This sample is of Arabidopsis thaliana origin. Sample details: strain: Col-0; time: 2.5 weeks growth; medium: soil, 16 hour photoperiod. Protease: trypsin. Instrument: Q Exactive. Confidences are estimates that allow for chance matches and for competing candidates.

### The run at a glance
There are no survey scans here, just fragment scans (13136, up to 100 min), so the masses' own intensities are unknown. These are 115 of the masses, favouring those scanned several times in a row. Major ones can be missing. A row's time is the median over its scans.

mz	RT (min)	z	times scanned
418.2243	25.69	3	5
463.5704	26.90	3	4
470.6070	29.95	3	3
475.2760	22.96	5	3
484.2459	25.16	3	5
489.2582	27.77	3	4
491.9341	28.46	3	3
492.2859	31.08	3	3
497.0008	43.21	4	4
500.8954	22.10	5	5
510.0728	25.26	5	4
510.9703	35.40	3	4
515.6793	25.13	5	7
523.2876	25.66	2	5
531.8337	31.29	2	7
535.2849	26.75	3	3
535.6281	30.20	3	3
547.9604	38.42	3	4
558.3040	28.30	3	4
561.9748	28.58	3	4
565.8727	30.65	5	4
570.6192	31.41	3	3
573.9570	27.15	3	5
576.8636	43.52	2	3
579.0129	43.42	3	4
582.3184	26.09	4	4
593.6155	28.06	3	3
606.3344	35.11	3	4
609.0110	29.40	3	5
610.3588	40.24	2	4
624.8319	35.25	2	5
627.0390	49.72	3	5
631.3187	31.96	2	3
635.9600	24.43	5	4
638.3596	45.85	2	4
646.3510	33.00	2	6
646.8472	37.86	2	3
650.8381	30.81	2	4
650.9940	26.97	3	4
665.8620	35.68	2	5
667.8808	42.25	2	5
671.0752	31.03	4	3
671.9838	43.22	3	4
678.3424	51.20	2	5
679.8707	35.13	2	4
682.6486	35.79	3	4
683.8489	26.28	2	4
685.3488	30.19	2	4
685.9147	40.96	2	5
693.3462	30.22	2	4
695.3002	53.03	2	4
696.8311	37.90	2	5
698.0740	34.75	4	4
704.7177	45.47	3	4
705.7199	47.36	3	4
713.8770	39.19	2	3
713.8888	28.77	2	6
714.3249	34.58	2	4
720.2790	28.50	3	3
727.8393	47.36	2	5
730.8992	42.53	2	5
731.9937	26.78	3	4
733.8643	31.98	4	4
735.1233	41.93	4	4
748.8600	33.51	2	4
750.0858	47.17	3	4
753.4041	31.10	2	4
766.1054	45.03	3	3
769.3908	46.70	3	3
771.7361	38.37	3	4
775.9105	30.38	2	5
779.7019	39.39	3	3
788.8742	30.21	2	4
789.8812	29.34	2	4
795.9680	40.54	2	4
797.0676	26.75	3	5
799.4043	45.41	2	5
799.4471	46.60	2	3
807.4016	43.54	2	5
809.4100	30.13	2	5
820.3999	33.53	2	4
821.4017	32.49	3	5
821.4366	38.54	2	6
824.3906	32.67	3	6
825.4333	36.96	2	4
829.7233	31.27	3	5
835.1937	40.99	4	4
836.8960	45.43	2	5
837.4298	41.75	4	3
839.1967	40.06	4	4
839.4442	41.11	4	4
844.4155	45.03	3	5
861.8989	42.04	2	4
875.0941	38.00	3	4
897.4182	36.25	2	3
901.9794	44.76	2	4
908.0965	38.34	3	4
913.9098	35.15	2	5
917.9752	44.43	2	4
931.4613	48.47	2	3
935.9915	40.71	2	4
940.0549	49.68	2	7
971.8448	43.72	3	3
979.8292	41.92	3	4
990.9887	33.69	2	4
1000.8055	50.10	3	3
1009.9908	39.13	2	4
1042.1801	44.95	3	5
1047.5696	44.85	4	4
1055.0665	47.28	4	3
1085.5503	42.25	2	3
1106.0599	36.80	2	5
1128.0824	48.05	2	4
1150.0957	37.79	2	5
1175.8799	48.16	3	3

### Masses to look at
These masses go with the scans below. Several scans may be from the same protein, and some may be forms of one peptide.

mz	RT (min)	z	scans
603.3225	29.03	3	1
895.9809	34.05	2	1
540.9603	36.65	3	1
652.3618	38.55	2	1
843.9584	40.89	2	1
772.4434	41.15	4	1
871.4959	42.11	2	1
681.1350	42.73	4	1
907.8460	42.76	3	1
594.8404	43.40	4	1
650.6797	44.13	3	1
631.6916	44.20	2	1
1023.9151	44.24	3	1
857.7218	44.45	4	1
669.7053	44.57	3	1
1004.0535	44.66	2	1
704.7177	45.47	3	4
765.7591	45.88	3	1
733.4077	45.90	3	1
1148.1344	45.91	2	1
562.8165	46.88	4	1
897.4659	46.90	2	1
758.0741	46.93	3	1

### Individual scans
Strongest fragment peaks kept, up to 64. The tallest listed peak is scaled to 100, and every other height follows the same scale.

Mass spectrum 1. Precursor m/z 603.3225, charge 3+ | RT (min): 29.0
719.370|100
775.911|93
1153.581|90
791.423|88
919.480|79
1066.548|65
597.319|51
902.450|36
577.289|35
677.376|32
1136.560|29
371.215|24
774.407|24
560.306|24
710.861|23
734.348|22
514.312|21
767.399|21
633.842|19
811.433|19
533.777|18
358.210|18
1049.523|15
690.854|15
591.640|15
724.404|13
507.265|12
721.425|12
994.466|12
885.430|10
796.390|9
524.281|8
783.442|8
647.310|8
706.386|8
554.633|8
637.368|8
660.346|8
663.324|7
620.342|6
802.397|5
Proposed peptide: EKIGNLSFQNYRPNK
Conf.: 99%
Alternative assignments: none close
What each peak is: 358.210 is y3, 514.312 is y4, 524.281 is b5-H2O, 533.777 is y8++, 560.306 is y14+++, 577.289 is y9++, 597.319 is prec-H2O+++, 633.842 is y10++, 637.368 is b6-H2O, 660.346 is y5-NH3, 677.376 is y5, 690.854 is y11++, 710.861 is y12-NH3++, 719.370 is y12++, 724.404 is b7-H2O, 767.399 is y13-NH3++, 774.407 is b13++, 775.911 is y13++, 791.423 is y6, 902.450 is y7-NH3, 919.480 is y7, 1049.523 is y8-NH3, 1066.548 is y8, 1136.560 is y9-NH3, 1153.581 is y9
Probably mixed in: LSDRLPEPYSNESAAR, 3+, precursor 602.30. Ions: 647.310 is y6, 734.348 is y7, 811.433 is b7, 994.466 is y9

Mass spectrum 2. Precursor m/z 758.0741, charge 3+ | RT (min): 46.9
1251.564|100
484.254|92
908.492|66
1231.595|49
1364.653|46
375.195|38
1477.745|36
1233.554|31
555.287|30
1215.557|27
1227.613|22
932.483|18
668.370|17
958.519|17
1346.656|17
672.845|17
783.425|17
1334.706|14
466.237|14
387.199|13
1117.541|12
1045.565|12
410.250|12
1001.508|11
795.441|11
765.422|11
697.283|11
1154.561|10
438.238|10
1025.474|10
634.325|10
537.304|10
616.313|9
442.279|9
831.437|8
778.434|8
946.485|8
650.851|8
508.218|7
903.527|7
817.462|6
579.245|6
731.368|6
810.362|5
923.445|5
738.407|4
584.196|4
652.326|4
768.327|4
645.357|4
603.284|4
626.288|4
Proposed peptide: GALNVGAVLILPEGFELAPPDR plus an aluminium ion in place of three protons (+23.958 Da), site not determined
Conf.: 40%
Alternative assignments: none close
What each peak is: 387.199 is y3, 438.238 is b5-NH3, 466.237 is y4-H2O, 484.254 is y4, 555.287 is y5, 584.196 is int PE[+23.9581]GFE, 626.288 is y11++, 668.370 is y6, 697.283 is int PE[+23.9581]GFEL, 778.434 is b9-NH3, 1001.508 is y9, 1233.554 is y11-H2O, 1251.564 is y11, 1346.656 is y12-H2O, 1364.653 is y12, 1477.745 is y13

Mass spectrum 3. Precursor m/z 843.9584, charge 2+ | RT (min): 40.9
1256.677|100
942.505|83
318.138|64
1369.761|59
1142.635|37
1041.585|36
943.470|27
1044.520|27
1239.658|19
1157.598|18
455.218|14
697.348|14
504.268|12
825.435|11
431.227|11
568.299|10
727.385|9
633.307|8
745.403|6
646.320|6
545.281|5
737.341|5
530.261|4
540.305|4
Proposed peptide: M[+15.9949]GLINTVVPLEDLEK
Conf.: 99%
Alternative assignments: none close
What each peak is: 431.227 is b4, 455.218 is int PLED, 504.268 is y4, 545.281 is b5, 568.299 is int PLEDL, 633.307 is y5, 646.320 is b6, 727.385 is b7-H2O, 745.403 is b7, 825.435 is y7-H2O, 942.505 is y8, 1041.585 is y9, 1142.635 is y10, 1239.658 is y11-NH3, 1256.677 is y11, 1369.761 is y12

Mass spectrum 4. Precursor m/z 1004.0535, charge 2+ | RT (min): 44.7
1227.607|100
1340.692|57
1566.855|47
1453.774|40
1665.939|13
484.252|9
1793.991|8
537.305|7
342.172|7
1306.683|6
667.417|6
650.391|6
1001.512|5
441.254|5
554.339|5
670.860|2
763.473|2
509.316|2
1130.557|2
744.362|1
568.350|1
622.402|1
Proposed peptide: NVGAVLILPEGFELAPPDR
Conf.: 99%
Alternative assignments: none close
What each peak is: 441.254 is b5, 484.252 is y4, 537.305 is b6-NH3, 554.339 is b6, 650.391 is b7-NH3, 667.417 is b7, 670.860 is y12++, 763.473 is b8-NH3, 1001.512 is y9, 1130.557 is y10, 1227.607 is y11, 1340.692 is y12, 1453.774 is y13, 1566.855 is y14, 1665.939 is y15, 1793.991 is y17

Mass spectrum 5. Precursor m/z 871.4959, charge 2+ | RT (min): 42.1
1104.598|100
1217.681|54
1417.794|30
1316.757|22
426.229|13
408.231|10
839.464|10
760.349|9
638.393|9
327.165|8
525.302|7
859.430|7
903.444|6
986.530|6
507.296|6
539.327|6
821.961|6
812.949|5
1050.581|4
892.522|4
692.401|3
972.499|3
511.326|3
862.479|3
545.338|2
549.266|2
Proposed peptide: VPQTVLPDTVFEAVVK
Conf.: 99%
Alternative assignments: none close
What each peak is: 327.165 is int PQT, 408.231 is b4-H2O, 426.229 is b4, 507.296 is b5-H2O, 525.302 is b5, 545.338 is y5, 638.393 is b6, 692.401 is y6, 812.949 is y15-H2O++, 821.961 is y15++, 862.479 is prec-H2O++, 892.522 is y8, 1050.581 is b10, 1104.598 is y10, 1217.681 is y11, 1316.757 is y12, 1417.794 is y13

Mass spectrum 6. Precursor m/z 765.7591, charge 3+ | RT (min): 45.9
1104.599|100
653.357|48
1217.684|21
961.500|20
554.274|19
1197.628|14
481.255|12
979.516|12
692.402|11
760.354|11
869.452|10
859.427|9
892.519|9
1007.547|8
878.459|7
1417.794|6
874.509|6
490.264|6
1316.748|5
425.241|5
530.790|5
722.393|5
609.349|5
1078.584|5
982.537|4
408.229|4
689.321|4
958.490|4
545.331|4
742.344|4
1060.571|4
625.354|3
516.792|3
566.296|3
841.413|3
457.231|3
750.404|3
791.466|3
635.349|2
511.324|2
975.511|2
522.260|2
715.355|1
Compared with scan 5, the neutral mass is about 553.28 Da heavier. Shared peaks include that scan's y5, y6, y8, y10, y11, y12 and y13. Shifted by that mass: scan 5's b4 to 979.516 (b9 here), b5 to 1078.584 (b10 here).
Proposed peptide: PVDIEVPQTVLPDTVFEAVVK
Conf.: 99%
Alternative assignments: none close
What each peak is: 425.241 is b4, 457.231 is int VDIE, 545.331 is y5, 609.349 is y11++, 625.354 is a6, 635.349 is b6-H2O, 653.357 is b6, 689.321 is int PDTVFE, 692.402 is y6, 750.404 is b7, 791.466 is y7, 874.509 is y8-H2O, 878.459 is b8, 892.519 is y8, 961.500 is b9-H2O, 979.516 is b9, 1007.547 is y9, 1060.571 is b10-H2O, 1078.584 is b10, 1104.599 is y10, 1217.684 is y11, 1316.748 is y12, 1417.794 is y13

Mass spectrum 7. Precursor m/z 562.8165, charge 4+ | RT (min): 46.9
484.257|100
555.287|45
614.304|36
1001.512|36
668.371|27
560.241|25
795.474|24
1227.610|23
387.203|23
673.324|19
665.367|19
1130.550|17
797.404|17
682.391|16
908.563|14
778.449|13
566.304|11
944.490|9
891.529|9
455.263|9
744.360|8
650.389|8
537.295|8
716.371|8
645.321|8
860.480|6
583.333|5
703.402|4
Compared with scan 4, this peptide measures about 241.14 Da heavier. The peaks in common include that scan's y4, y9, y10 and y11. Shifted by that mass: that scan's b5 to 682.391 (b8 here), b6 to 795.474 (b9 here), b7 to 908.563 (b10 here).
Proposed peptide: GALNVGAVLILPEGFELAPPDR
Conf.: 99%
Alternative assignments: none close
What each peak is: 387.203 is y3, 455.263 is b5, 484.257 is y4, 555.287 is y5, 560.241 is int PEGFE, 566.304 is b7-NH3, 614.304 is y11++, 665.367 is b8-NH3, 668.371 is y6, 673.324 is int PEGFEL, 682.391 is b8, 778.449 is b9-NH3, 795.474 is b9, 797.404 is y7, 860.480 is y16-NH3++, 891.529 is b10-NH3, 908.563 is b10, 944.490 is y8, 1001.512 is y9, 1130.550 is y10, 1227.610 is y11

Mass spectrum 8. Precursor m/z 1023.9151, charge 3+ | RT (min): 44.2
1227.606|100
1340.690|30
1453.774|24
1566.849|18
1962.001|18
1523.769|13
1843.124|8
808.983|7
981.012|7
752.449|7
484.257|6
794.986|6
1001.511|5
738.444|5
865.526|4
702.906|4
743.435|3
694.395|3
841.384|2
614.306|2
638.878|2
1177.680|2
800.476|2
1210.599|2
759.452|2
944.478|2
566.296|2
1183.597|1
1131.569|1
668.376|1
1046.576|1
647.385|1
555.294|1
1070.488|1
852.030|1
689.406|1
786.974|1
Compared with scan 7, the neutral mass is about 821.49 Da heavier. Shared peaks include that scan's y4, y5, y6, y8, y9, y11 and y11++.
Proposed peptide: [-17.0265]-QVLANGKKGALNVGAVLILPEGFELAPPDR
Conf.: 90%
Alternative assignments: none close
What each peak is: 484.257 is y4, 555.294 is y5, 566.296 is b6, 614.306 is y11++, 638.878 is b13++, 668.376 is y6, 694.395 is b7, 702.906 is b15++, 743.435 is b16-H2O++, 752.449 is b16++, 800.476 is b17-NH3++, 808.983 is b17++, 865.526 is b18++, 944.478 is y8, 1001.511 is y9, 1177.680 is b12, 1227.606 is y11, 1340.690 is y12, 1453.774 is y13, 1566.849 is y14, 1843.124 is b19

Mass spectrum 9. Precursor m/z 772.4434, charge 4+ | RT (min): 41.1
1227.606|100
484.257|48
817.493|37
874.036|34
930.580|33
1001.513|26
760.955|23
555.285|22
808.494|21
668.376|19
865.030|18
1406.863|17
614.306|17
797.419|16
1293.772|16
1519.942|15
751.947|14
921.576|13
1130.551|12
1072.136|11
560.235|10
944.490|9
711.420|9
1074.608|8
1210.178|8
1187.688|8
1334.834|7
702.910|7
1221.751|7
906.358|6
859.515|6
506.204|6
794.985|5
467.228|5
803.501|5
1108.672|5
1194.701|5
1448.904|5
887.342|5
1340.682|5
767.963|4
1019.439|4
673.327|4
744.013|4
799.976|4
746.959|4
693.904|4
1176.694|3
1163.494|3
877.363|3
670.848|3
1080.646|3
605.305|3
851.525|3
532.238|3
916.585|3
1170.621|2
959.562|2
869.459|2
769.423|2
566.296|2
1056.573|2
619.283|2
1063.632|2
Against scan 8, this peptide measures about 17.02 Da heavier. Shared peaks include scan 8's y4, y5, y6, y8, y9, y11, y11++ and y12. Moved by the same mass, divided by the ion's charge: that scan's b7 to 711.420, b12 to 1194.701, b16++ to 760.955, b17++ to 817.493, b18++ to 874.036.
Proposed peptide: QVLANGKKGALNVGAVLILPEGFELAPPDR
Conf.: 99%
Alternative assignments: none close
What each peak is: 467.228 is y4-NH3, 484.257 is y4, 555.285 is y5, 560.235 is int PEGFE, 566.296 is b6-NH3, 605.305 is y11-H2O++, 614.306 is y11++, 668.376 is y6, 670.848 is y12++, 673.327 is int PEGFEL, 702.910 is b15-NH3++, 711.420 is b7, 751.947 is b16-H2O++, 760.955 is b16++, 797.419 is y7, 808.494 is b17-H2O++, 817.493 is b17++, 865.030 is b18-H2O++, 874.036 is b18++, 921.576 is b19-H2O++, 930.580 is b19++, 944.490 is y8, 1001.513 is y9, 1063.632 is b11-NH3, 1072.136 is b22++, 1080.646 is b11, 1130.551 is y10, 1176.694 is b12-H2O, 1194.701 is b12, 1227.606 is y11, 1293.772 is b13, 1340.682 is y12

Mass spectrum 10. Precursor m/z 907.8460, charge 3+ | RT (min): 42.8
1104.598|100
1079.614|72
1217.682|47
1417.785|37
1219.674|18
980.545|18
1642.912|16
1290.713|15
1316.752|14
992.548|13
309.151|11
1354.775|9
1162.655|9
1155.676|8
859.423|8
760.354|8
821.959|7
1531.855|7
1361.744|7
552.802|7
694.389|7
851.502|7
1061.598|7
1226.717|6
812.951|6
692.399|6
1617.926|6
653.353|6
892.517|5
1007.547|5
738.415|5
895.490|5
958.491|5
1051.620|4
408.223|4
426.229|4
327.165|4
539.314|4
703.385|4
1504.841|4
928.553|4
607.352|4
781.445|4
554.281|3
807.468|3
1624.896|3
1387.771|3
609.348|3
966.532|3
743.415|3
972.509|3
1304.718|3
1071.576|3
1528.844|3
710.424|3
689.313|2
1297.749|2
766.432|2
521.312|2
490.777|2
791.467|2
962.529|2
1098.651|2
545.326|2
Against scan 6, the neutral mass is about 426.26 Da heavier. Recurring here: scan 6's y6, y7, y8, y9, y10, y11, y11++ and y12. Shifted by that mass: that scan's b4 to 851.502 (b8 here), b6 to 1079.614 (b10 here), b8 to 1304.718 (b12 here), b10 to 1504.841 (b14 here).
Proposed peptide: LANKPVDIEVPQTVLPDTVFEAVVK
Conf.: 99%
Alternative assignments: none close
What each peak is: 327.165 is int PQT, 490.777 is b9++, 545.326 is y5, 552.802 is y10++, 554.281 is int PVDIE, 609.348 is y11++, 653.353 is int PVDIEV, 689.313 is int PDTVFE, 692.399 is y6, 694.389 is b13-H2O++, 703.385 is b13++, 710.424 is a7, 738.415 is b7, 791.467 is y7, 812.951 is y15-H2O++, 821.959 is y15++, 851.502 is b8, 892.517 is y8, 962.529 is b9-H2O, 980.545 is b9, 992.548 is y18++, 1007.547 is y9, 1051.620 is a10, 1061.598 is b10-H2O, 1079.614 is b10, 1104.598 is y10, 1217.682 is y11, 1304.718 is b12, 1316.752 is y12, 1387.771 is b13-H2O, 1504.841 is b14, 1617.926 is b15, 1624.896 is y15-H2O, 1642.912 is y15

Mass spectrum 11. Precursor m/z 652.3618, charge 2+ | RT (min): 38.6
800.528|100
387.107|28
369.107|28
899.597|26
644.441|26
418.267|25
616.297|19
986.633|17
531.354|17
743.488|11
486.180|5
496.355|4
Proposed peptide: DDSSVGVIILTGK
Conf.: 99%
Alternative assignments: none close
What each peak is: 418.267 is y4, 486.180 is b5-H2O, 531.354 is y5, 644.441 is y6, 800.528 is y8, 899.597 is y9, 986.633 is y10

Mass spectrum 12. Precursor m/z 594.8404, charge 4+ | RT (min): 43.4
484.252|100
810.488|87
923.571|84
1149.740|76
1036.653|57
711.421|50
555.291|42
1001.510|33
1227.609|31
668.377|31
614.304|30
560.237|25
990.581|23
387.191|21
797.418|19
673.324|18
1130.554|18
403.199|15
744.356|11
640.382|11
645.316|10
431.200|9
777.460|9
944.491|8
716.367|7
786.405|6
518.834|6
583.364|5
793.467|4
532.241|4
Compared with scan 7, this peptide measures about 128.10 Da heavier. Recurring here: that scan's y5, y6, y7, y8, y9, y10, y11 and y11++. Shifted by that mass: that scan's b5 to 583.364 (b6 here), b8 to 810.488 (b9 here), b9 to 923.571 (b10 here), b10 to 1036.653 (b11 here).
Proposed peptide: KGALNVGAVLILPEGFELAPPDR
Conf.: 99%
Alternative assignments: none close
What each peak is: 484.252 is y4, 518.834 is b11++, 555.291 is y5, 560.237 is int PEGFE, 583.364 is b6, 614.304 is y11++, 640.382 is b7, 668.377 is y6, 673.324 is int PEGFEL, 711.421 is b8, 793.467 is b9-NH3, 797.418 is y7, 810.488 is b9, 923.571 is b10, 944.491 is y8, 1001.510 is y9, 1036.653 is b11, 1130.554 is y10, 1149.740 is b12, 1227.609 is y11

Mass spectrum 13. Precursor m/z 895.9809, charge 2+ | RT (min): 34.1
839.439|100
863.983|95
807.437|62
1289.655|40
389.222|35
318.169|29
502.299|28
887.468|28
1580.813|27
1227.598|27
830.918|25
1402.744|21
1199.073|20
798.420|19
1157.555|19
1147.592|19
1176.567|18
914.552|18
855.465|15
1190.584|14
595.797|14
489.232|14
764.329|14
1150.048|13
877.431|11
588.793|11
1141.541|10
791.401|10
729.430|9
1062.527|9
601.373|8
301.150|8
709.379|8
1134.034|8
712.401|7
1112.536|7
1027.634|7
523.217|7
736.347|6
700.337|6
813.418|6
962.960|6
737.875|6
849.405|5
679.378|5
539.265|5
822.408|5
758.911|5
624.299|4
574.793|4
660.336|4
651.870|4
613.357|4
Proposed peptide: IPYDM[+15.9949]QLK[+57.0215]QVLANGK
Conf.: 90%
Alternative assignments: none close
What each peak is: 301.150 is y3-NH3, 489.232 is b4, 502.299 is y5, 595.797 is b9++, 601.373 is y6, 651.870 is y11++, 700.337 is b6-CH4SO, 709.379 is y12++, 712.401 is y7-NH3, 729.430 is y7, 764.329 is b6, 807.437 is y14-CH4SO++, 813.418 is b7-CH4SO, 830.918 is y14-NH3++, 839.439 is y14++, 863.983 is prec-CH4SO++, 887.468 is prec-NH3++, 914.552 is y8, 1027.634 is y9, 1062.527 is b8, 1190.584 is b9, 1289.655 is b10, 1402.744 is b11, 1580.813 is y13

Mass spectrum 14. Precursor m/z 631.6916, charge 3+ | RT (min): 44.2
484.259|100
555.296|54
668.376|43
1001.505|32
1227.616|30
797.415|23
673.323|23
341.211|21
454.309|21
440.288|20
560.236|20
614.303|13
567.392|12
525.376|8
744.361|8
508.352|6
Relative to scan 4, the neutral mass is about 114.04 Da lighter. The peaks in common include scan 4's y4, y9 and y11. Moved by the same mass: that scan's b6 to 440.288 (b5 here).
Proposed peptide: VGAVLILPEGFELAPPDR
Conf.: 90%
Alternative assignments: none close
What each peak is: 440.288 is b5, 484.259 is y4, 555.296 is y5, 560.236 is int PEGFE, 614.303 is y11++, 668.376 is y6, 673.323 is int PEGFEL, 797.415 is y7, 1001.505 is y9, 1227.616 is y11

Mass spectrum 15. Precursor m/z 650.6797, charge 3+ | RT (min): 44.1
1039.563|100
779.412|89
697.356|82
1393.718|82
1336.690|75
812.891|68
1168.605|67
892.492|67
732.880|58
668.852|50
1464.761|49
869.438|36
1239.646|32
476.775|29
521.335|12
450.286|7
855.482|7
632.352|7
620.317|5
Proposed peptide: LVIC[+57.0215]AGPAEFIEEAFKR
Conf.: 99%
Alternative assignments: none close
What each peak is: 450.286 is y3, 620.317 is y10++, 632.352 is y5-H2O, 668.852 is y11++, 697.356 is y12++, 732.880 is y13++, 779.412 is y6, 812.891 is y14++, 869.438 is y15++, 892.492 is y7, 1039.563 is y8, 1168.605 is y9, 1239.646 is y10, 1336.690 is y11, 1393.718 is y12, 1464.761 is y13

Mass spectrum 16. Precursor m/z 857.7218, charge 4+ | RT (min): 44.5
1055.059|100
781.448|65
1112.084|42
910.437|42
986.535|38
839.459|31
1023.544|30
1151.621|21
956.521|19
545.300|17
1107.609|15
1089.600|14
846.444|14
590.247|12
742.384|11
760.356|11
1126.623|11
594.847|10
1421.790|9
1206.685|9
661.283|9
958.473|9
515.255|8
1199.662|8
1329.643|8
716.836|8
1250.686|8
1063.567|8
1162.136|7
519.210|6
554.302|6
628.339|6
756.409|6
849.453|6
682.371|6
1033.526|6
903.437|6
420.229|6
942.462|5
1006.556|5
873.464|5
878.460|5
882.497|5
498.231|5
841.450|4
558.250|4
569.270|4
Proposed peptide: KPVDIEVPQTVLPDTVFEAVVKIPYDM[+15.9949]QLK
Conf.: 85%
Alternative assignments: none close
What each peak is: 545.300 is b10-H2O++, 554.302 is b10++, 682.371 is b6, 781.448 is b7, 846.444 is y7-CH4SO, 910.437 is y7, 1006.556 is b9, 1055.059 is y18++, 1089.600 is b20++, 1107.609 is b10, 1151.621 is y9, 1206.685 is b11, 1250.686 is y10

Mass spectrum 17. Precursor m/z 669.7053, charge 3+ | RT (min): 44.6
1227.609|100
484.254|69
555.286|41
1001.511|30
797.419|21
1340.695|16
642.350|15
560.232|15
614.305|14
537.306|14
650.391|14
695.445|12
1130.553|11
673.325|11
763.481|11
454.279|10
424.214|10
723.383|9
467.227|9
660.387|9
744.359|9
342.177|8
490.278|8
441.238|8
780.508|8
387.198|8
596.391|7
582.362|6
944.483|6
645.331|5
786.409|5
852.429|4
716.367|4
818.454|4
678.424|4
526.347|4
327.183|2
The same neutral mass as scan 4, in a different charge state and at about the same time. Recurring here: that scan's y4, y9, y10, y11 and y12.
Proposed peptide: NVGAVLILPEGFELAPPDR
Conf.: 99%
Alternative assignments: none close
What each peak is: 342.177 is b4, 387.198 is y3, 424.214 is b5-NH3, 441.238 is b5, 467.227 is y4-NH3, 484.254 is y4, 537.306 is b6-NH3, 555.286 is y5, 614.305 is y11++, 650.391 is b7-NH3, 673.325 is int PEGFEL, 763.481 is b8-NH3, 780.508 is b8, 797.419 is y7, 944.483 is y8, 1001.511 is y9, 1130.553 is y10, 1227.609 is y11, 1340.695 is y12

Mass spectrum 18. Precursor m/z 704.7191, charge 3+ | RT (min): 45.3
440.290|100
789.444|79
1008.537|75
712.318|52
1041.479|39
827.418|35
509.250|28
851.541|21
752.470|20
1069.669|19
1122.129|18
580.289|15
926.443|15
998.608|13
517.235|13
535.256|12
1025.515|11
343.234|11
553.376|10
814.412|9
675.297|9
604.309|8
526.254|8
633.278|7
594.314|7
Proposed peptide: ASGVGYPPWQAFVAQLPPVK
Conf.: 90%
Alternative assignments: none close
What each peak is: 343.234 is y3, 440.290 is y4, 517.235 is b6-H2O, 535.256 is b6, 553.376 is y5, 580.289 is int PPWQA, 752.470 is y7, 789.444 is y14++, 851.541 is y8, 998.608 is y9

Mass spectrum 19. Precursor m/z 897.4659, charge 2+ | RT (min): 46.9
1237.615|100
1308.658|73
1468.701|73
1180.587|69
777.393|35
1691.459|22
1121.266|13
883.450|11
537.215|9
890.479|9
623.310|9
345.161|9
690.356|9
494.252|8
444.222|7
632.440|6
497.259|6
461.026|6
Relative to scan 15, the neutral mass is about 156.10 Da lighter. Moved by the same mass: scan 15's y6 to 623.310 (y5 here), y8 to 883.450 (y7 here), y11 to 1180.587 (y10 here), y12 to 1237.615 (y11 here), y13 to 1308.658 (y12 here).
Proposed peptide: LVIC[+57.0215]AGPAEFIEEAFK
Conf.: 90%
Alternative assignments: none close
What each peak is: 345.161 is int IC[+57.0215]A, 494.252 is y4, 623.310 is y5, 883.450 is y7, 1180.587 is y10, 1237.615 is y11, 1308.658 is y12, 1468.701 is y13

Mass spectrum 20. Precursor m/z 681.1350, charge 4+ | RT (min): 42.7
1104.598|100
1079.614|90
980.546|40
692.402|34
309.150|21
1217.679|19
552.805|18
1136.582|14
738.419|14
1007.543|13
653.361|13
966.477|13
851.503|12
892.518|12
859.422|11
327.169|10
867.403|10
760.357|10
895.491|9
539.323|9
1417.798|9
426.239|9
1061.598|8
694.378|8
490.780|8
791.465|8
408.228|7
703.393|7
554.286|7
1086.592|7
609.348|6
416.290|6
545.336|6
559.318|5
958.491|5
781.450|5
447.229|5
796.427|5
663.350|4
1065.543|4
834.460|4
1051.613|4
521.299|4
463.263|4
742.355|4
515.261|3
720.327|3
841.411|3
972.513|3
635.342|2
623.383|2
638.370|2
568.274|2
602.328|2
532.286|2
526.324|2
Same neutral mass as scan 10, at another charge and at about the same time. The peaks in common include scan 10's y6, y7, y8, y9, y10, y10++, y11 and y11++.
Proposed peptide: LANKPVDIEVPQTVLPDTVFEAVVK
Conf.: 99%
Alternative assignments: none close
What each peak is: 327.169 is int PQT, 416.290 is y4, 426.239 is int VPQT, 447.229 is int VFEA, 490.780 is b9++, 539.323 is int PQTVL, 545.336 is y5, 552.805 is y10++, 554.286 is int PVDIE, 609.348 is y11++, 623.383 is b6, 692.402 is y6, 694.378 is b13-H2O++, 703.393 is b13++, 738.419 is b7, 791.465 is y7, 851.503 is b8, 892.518 is y8, 980.546 is b9, 1007.543 is y9, 1051.613 is a10, 1061.598 is b10-H2O, 1079.614 is b10, 1086.592 is y10-H2O, 1104.598 is y10, 1217.679 is y11, 1417.798 is y13

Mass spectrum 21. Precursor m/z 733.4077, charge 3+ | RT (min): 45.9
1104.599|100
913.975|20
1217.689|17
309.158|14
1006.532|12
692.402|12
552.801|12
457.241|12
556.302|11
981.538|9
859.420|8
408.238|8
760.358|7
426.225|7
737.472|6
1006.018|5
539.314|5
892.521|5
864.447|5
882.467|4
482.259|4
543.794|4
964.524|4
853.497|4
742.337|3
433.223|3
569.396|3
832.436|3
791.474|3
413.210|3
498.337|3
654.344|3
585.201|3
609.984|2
Compared with scan 6, this peptide measures about 97.05 Da lighter. The peaks in common include scan 6's y6, y7, y8, y10 and y11. Moved by the same mass: that scan's b6 to 556.302 (b5 here), b9 to 882.467 (b8 here), b10 to 981.538 (b9 here).
Proposed peptide: VDIEVPQTVLPDTVFEAVVK
Conf.: 90%
Alternative assignments: none close
What each peak is: 457.241 is b4, 543.794 is y10-H2O++, 552.801 is y10++, 556.302 is b5, 692.402 is y6, 791.474 is y7, 864.447 is b8-H2O, 882.467 is b8, 892.521 is y8, 981.538 is b9, 1104.599 is y10, 1217.689 is y11

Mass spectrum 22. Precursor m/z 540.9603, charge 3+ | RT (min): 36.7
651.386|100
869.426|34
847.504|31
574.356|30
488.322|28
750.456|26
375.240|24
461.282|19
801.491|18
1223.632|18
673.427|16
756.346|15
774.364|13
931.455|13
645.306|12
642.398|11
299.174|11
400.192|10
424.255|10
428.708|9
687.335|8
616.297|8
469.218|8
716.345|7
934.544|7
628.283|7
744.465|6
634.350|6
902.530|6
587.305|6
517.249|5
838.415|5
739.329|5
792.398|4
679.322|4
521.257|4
Proposed peptide: LANVSSDSPVYLSLR
Conf.: 99%
Alternative assignments: none close
What each peak is: 299.174 is b3, 375.240 is y3, 424.255 is y7++, 488.322 is y4, 634.350 is y5-NH3, 651.386 is y5, 687.335 is b7, 750.456 is y6, 756.346 is b8-H2O, 774.364 is b8, 847.504 is y7, 934.544 is y8, 1223.632 is y11

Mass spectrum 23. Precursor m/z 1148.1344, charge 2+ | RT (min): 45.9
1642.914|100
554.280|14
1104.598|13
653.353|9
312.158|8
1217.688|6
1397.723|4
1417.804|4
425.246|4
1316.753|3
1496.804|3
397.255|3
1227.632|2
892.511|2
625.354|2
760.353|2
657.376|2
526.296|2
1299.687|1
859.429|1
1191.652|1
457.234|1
Same neutral mass as scan 6, in a different charge state and at about the same time. The peaks in common include scan 6's b4, b6, y8, y10, y11, y12 and y13.
Proposed peptide: PVDIEVPQTVLPDTVFEAVVK
Conf.: 90%
Alternative assignments: none close
What each peak is: 312.158 is b3, 425.246 is b4, 457.234 is int VDIE, 554.280 is b5, 625.354 is a6, 653.353 is b6, 892.511 is y8, 1104.598 is y10, 1191.652 is b11, 1217.688 is y11, 1316.753 is y12, 1417.804 is y13, 1642.914 is y15

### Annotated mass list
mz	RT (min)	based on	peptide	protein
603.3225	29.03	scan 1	EKIGNLSFQNYRPNK	petA
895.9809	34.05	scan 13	IPYDM[+15.9949]QLK[+57.0215]QVLANGK	petA
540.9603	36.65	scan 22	LANVSSDSPVYLSLR	hypothetical protein (A0A7G2F1J5)
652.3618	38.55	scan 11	DDSSVGVIILTGK	MENB
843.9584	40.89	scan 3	M[+15.9949]GLINTVVPLEDLEK	MENB
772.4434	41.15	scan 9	QVLANGKKGALNVGAVLILPEGFELAPPDR	petA
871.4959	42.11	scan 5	VPQTVLPDTVFEAVVK	petA
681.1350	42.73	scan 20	LANKPVDIEVPQTVLPDTVFEAVVK	petA
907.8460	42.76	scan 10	LANKPVDIEVPQTVLPDTVFEAVVK	petA
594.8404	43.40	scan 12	KGALNVGAVLILPEGFELAPPDR	petA
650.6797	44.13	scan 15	LVIC[+57.0215]AGPAEFIEEAFKR	hypothetical protein (A0A7G2F1J5)
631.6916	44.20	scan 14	VGAVLILPEGFELAPPDR	petA
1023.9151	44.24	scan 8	[-17.0265]-QVLANGKKGALNVGAVLILPEGFELAPPDR	petA
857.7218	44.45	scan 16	KPVDIEVPQTVLPDTVFEAVVKIPYDM[+15.9949]QLK	petA
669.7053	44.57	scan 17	NVGAVLILPEGFELAPPDR	petA
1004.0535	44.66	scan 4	NVGAVLILPEGFELAPPDR	petA
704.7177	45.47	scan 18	ASGVGYPPWQAFVAQLPPVK	hypothetical protein (A0A7G2F1J5)
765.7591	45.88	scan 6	PVDIEVPQTVLPDTVFEAVVK	petA
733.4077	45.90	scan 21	VDIEVPQTVLPDTVFEAVVK	petA
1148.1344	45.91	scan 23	PVDIEVPQTVLPDTVFEAVVK	petA
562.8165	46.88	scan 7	GALNVGAVLILPEGFELAPPDR	petA
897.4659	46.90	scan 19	LVIC[+57.0215]AGPAEFIEEAFK	hypothetical protein (A0A7G2F1J5)
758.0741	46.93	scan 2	GALNVGAVLILPEGFELAPPDR with an aluminium ion in place of three protons (+23.958 Da); the site is not settled (only a guess)	petA, if the peptide is right

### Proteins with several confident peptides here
- Scans 1, 4, 5, 6, 7, 8, 9, 10, 12, 13, 14, 16, 17, 20, 21 and 23: 12 peptides of Cytochrome f (petA, P56771). These scans cover residues 61-123 and 130-144 of its 320 residues. Scan 2 may belong here too.
- Scans 3 and 11: 2 peptides of 1,4-dihydroxy-2-naphthoyl-CoA synthase, peroxisomal (MENB, Q8GYN9). These scans cover residues 118-130 and 250-264 of its 337 residues.
- Scans 15, 18, 19 and 22: 4 peptides of hypothetical protein (AT9943_LOCUS16979, A0A7G2F1J5). These scans cover residues 372-388, 455-469 and 476-495 of its 509 residues.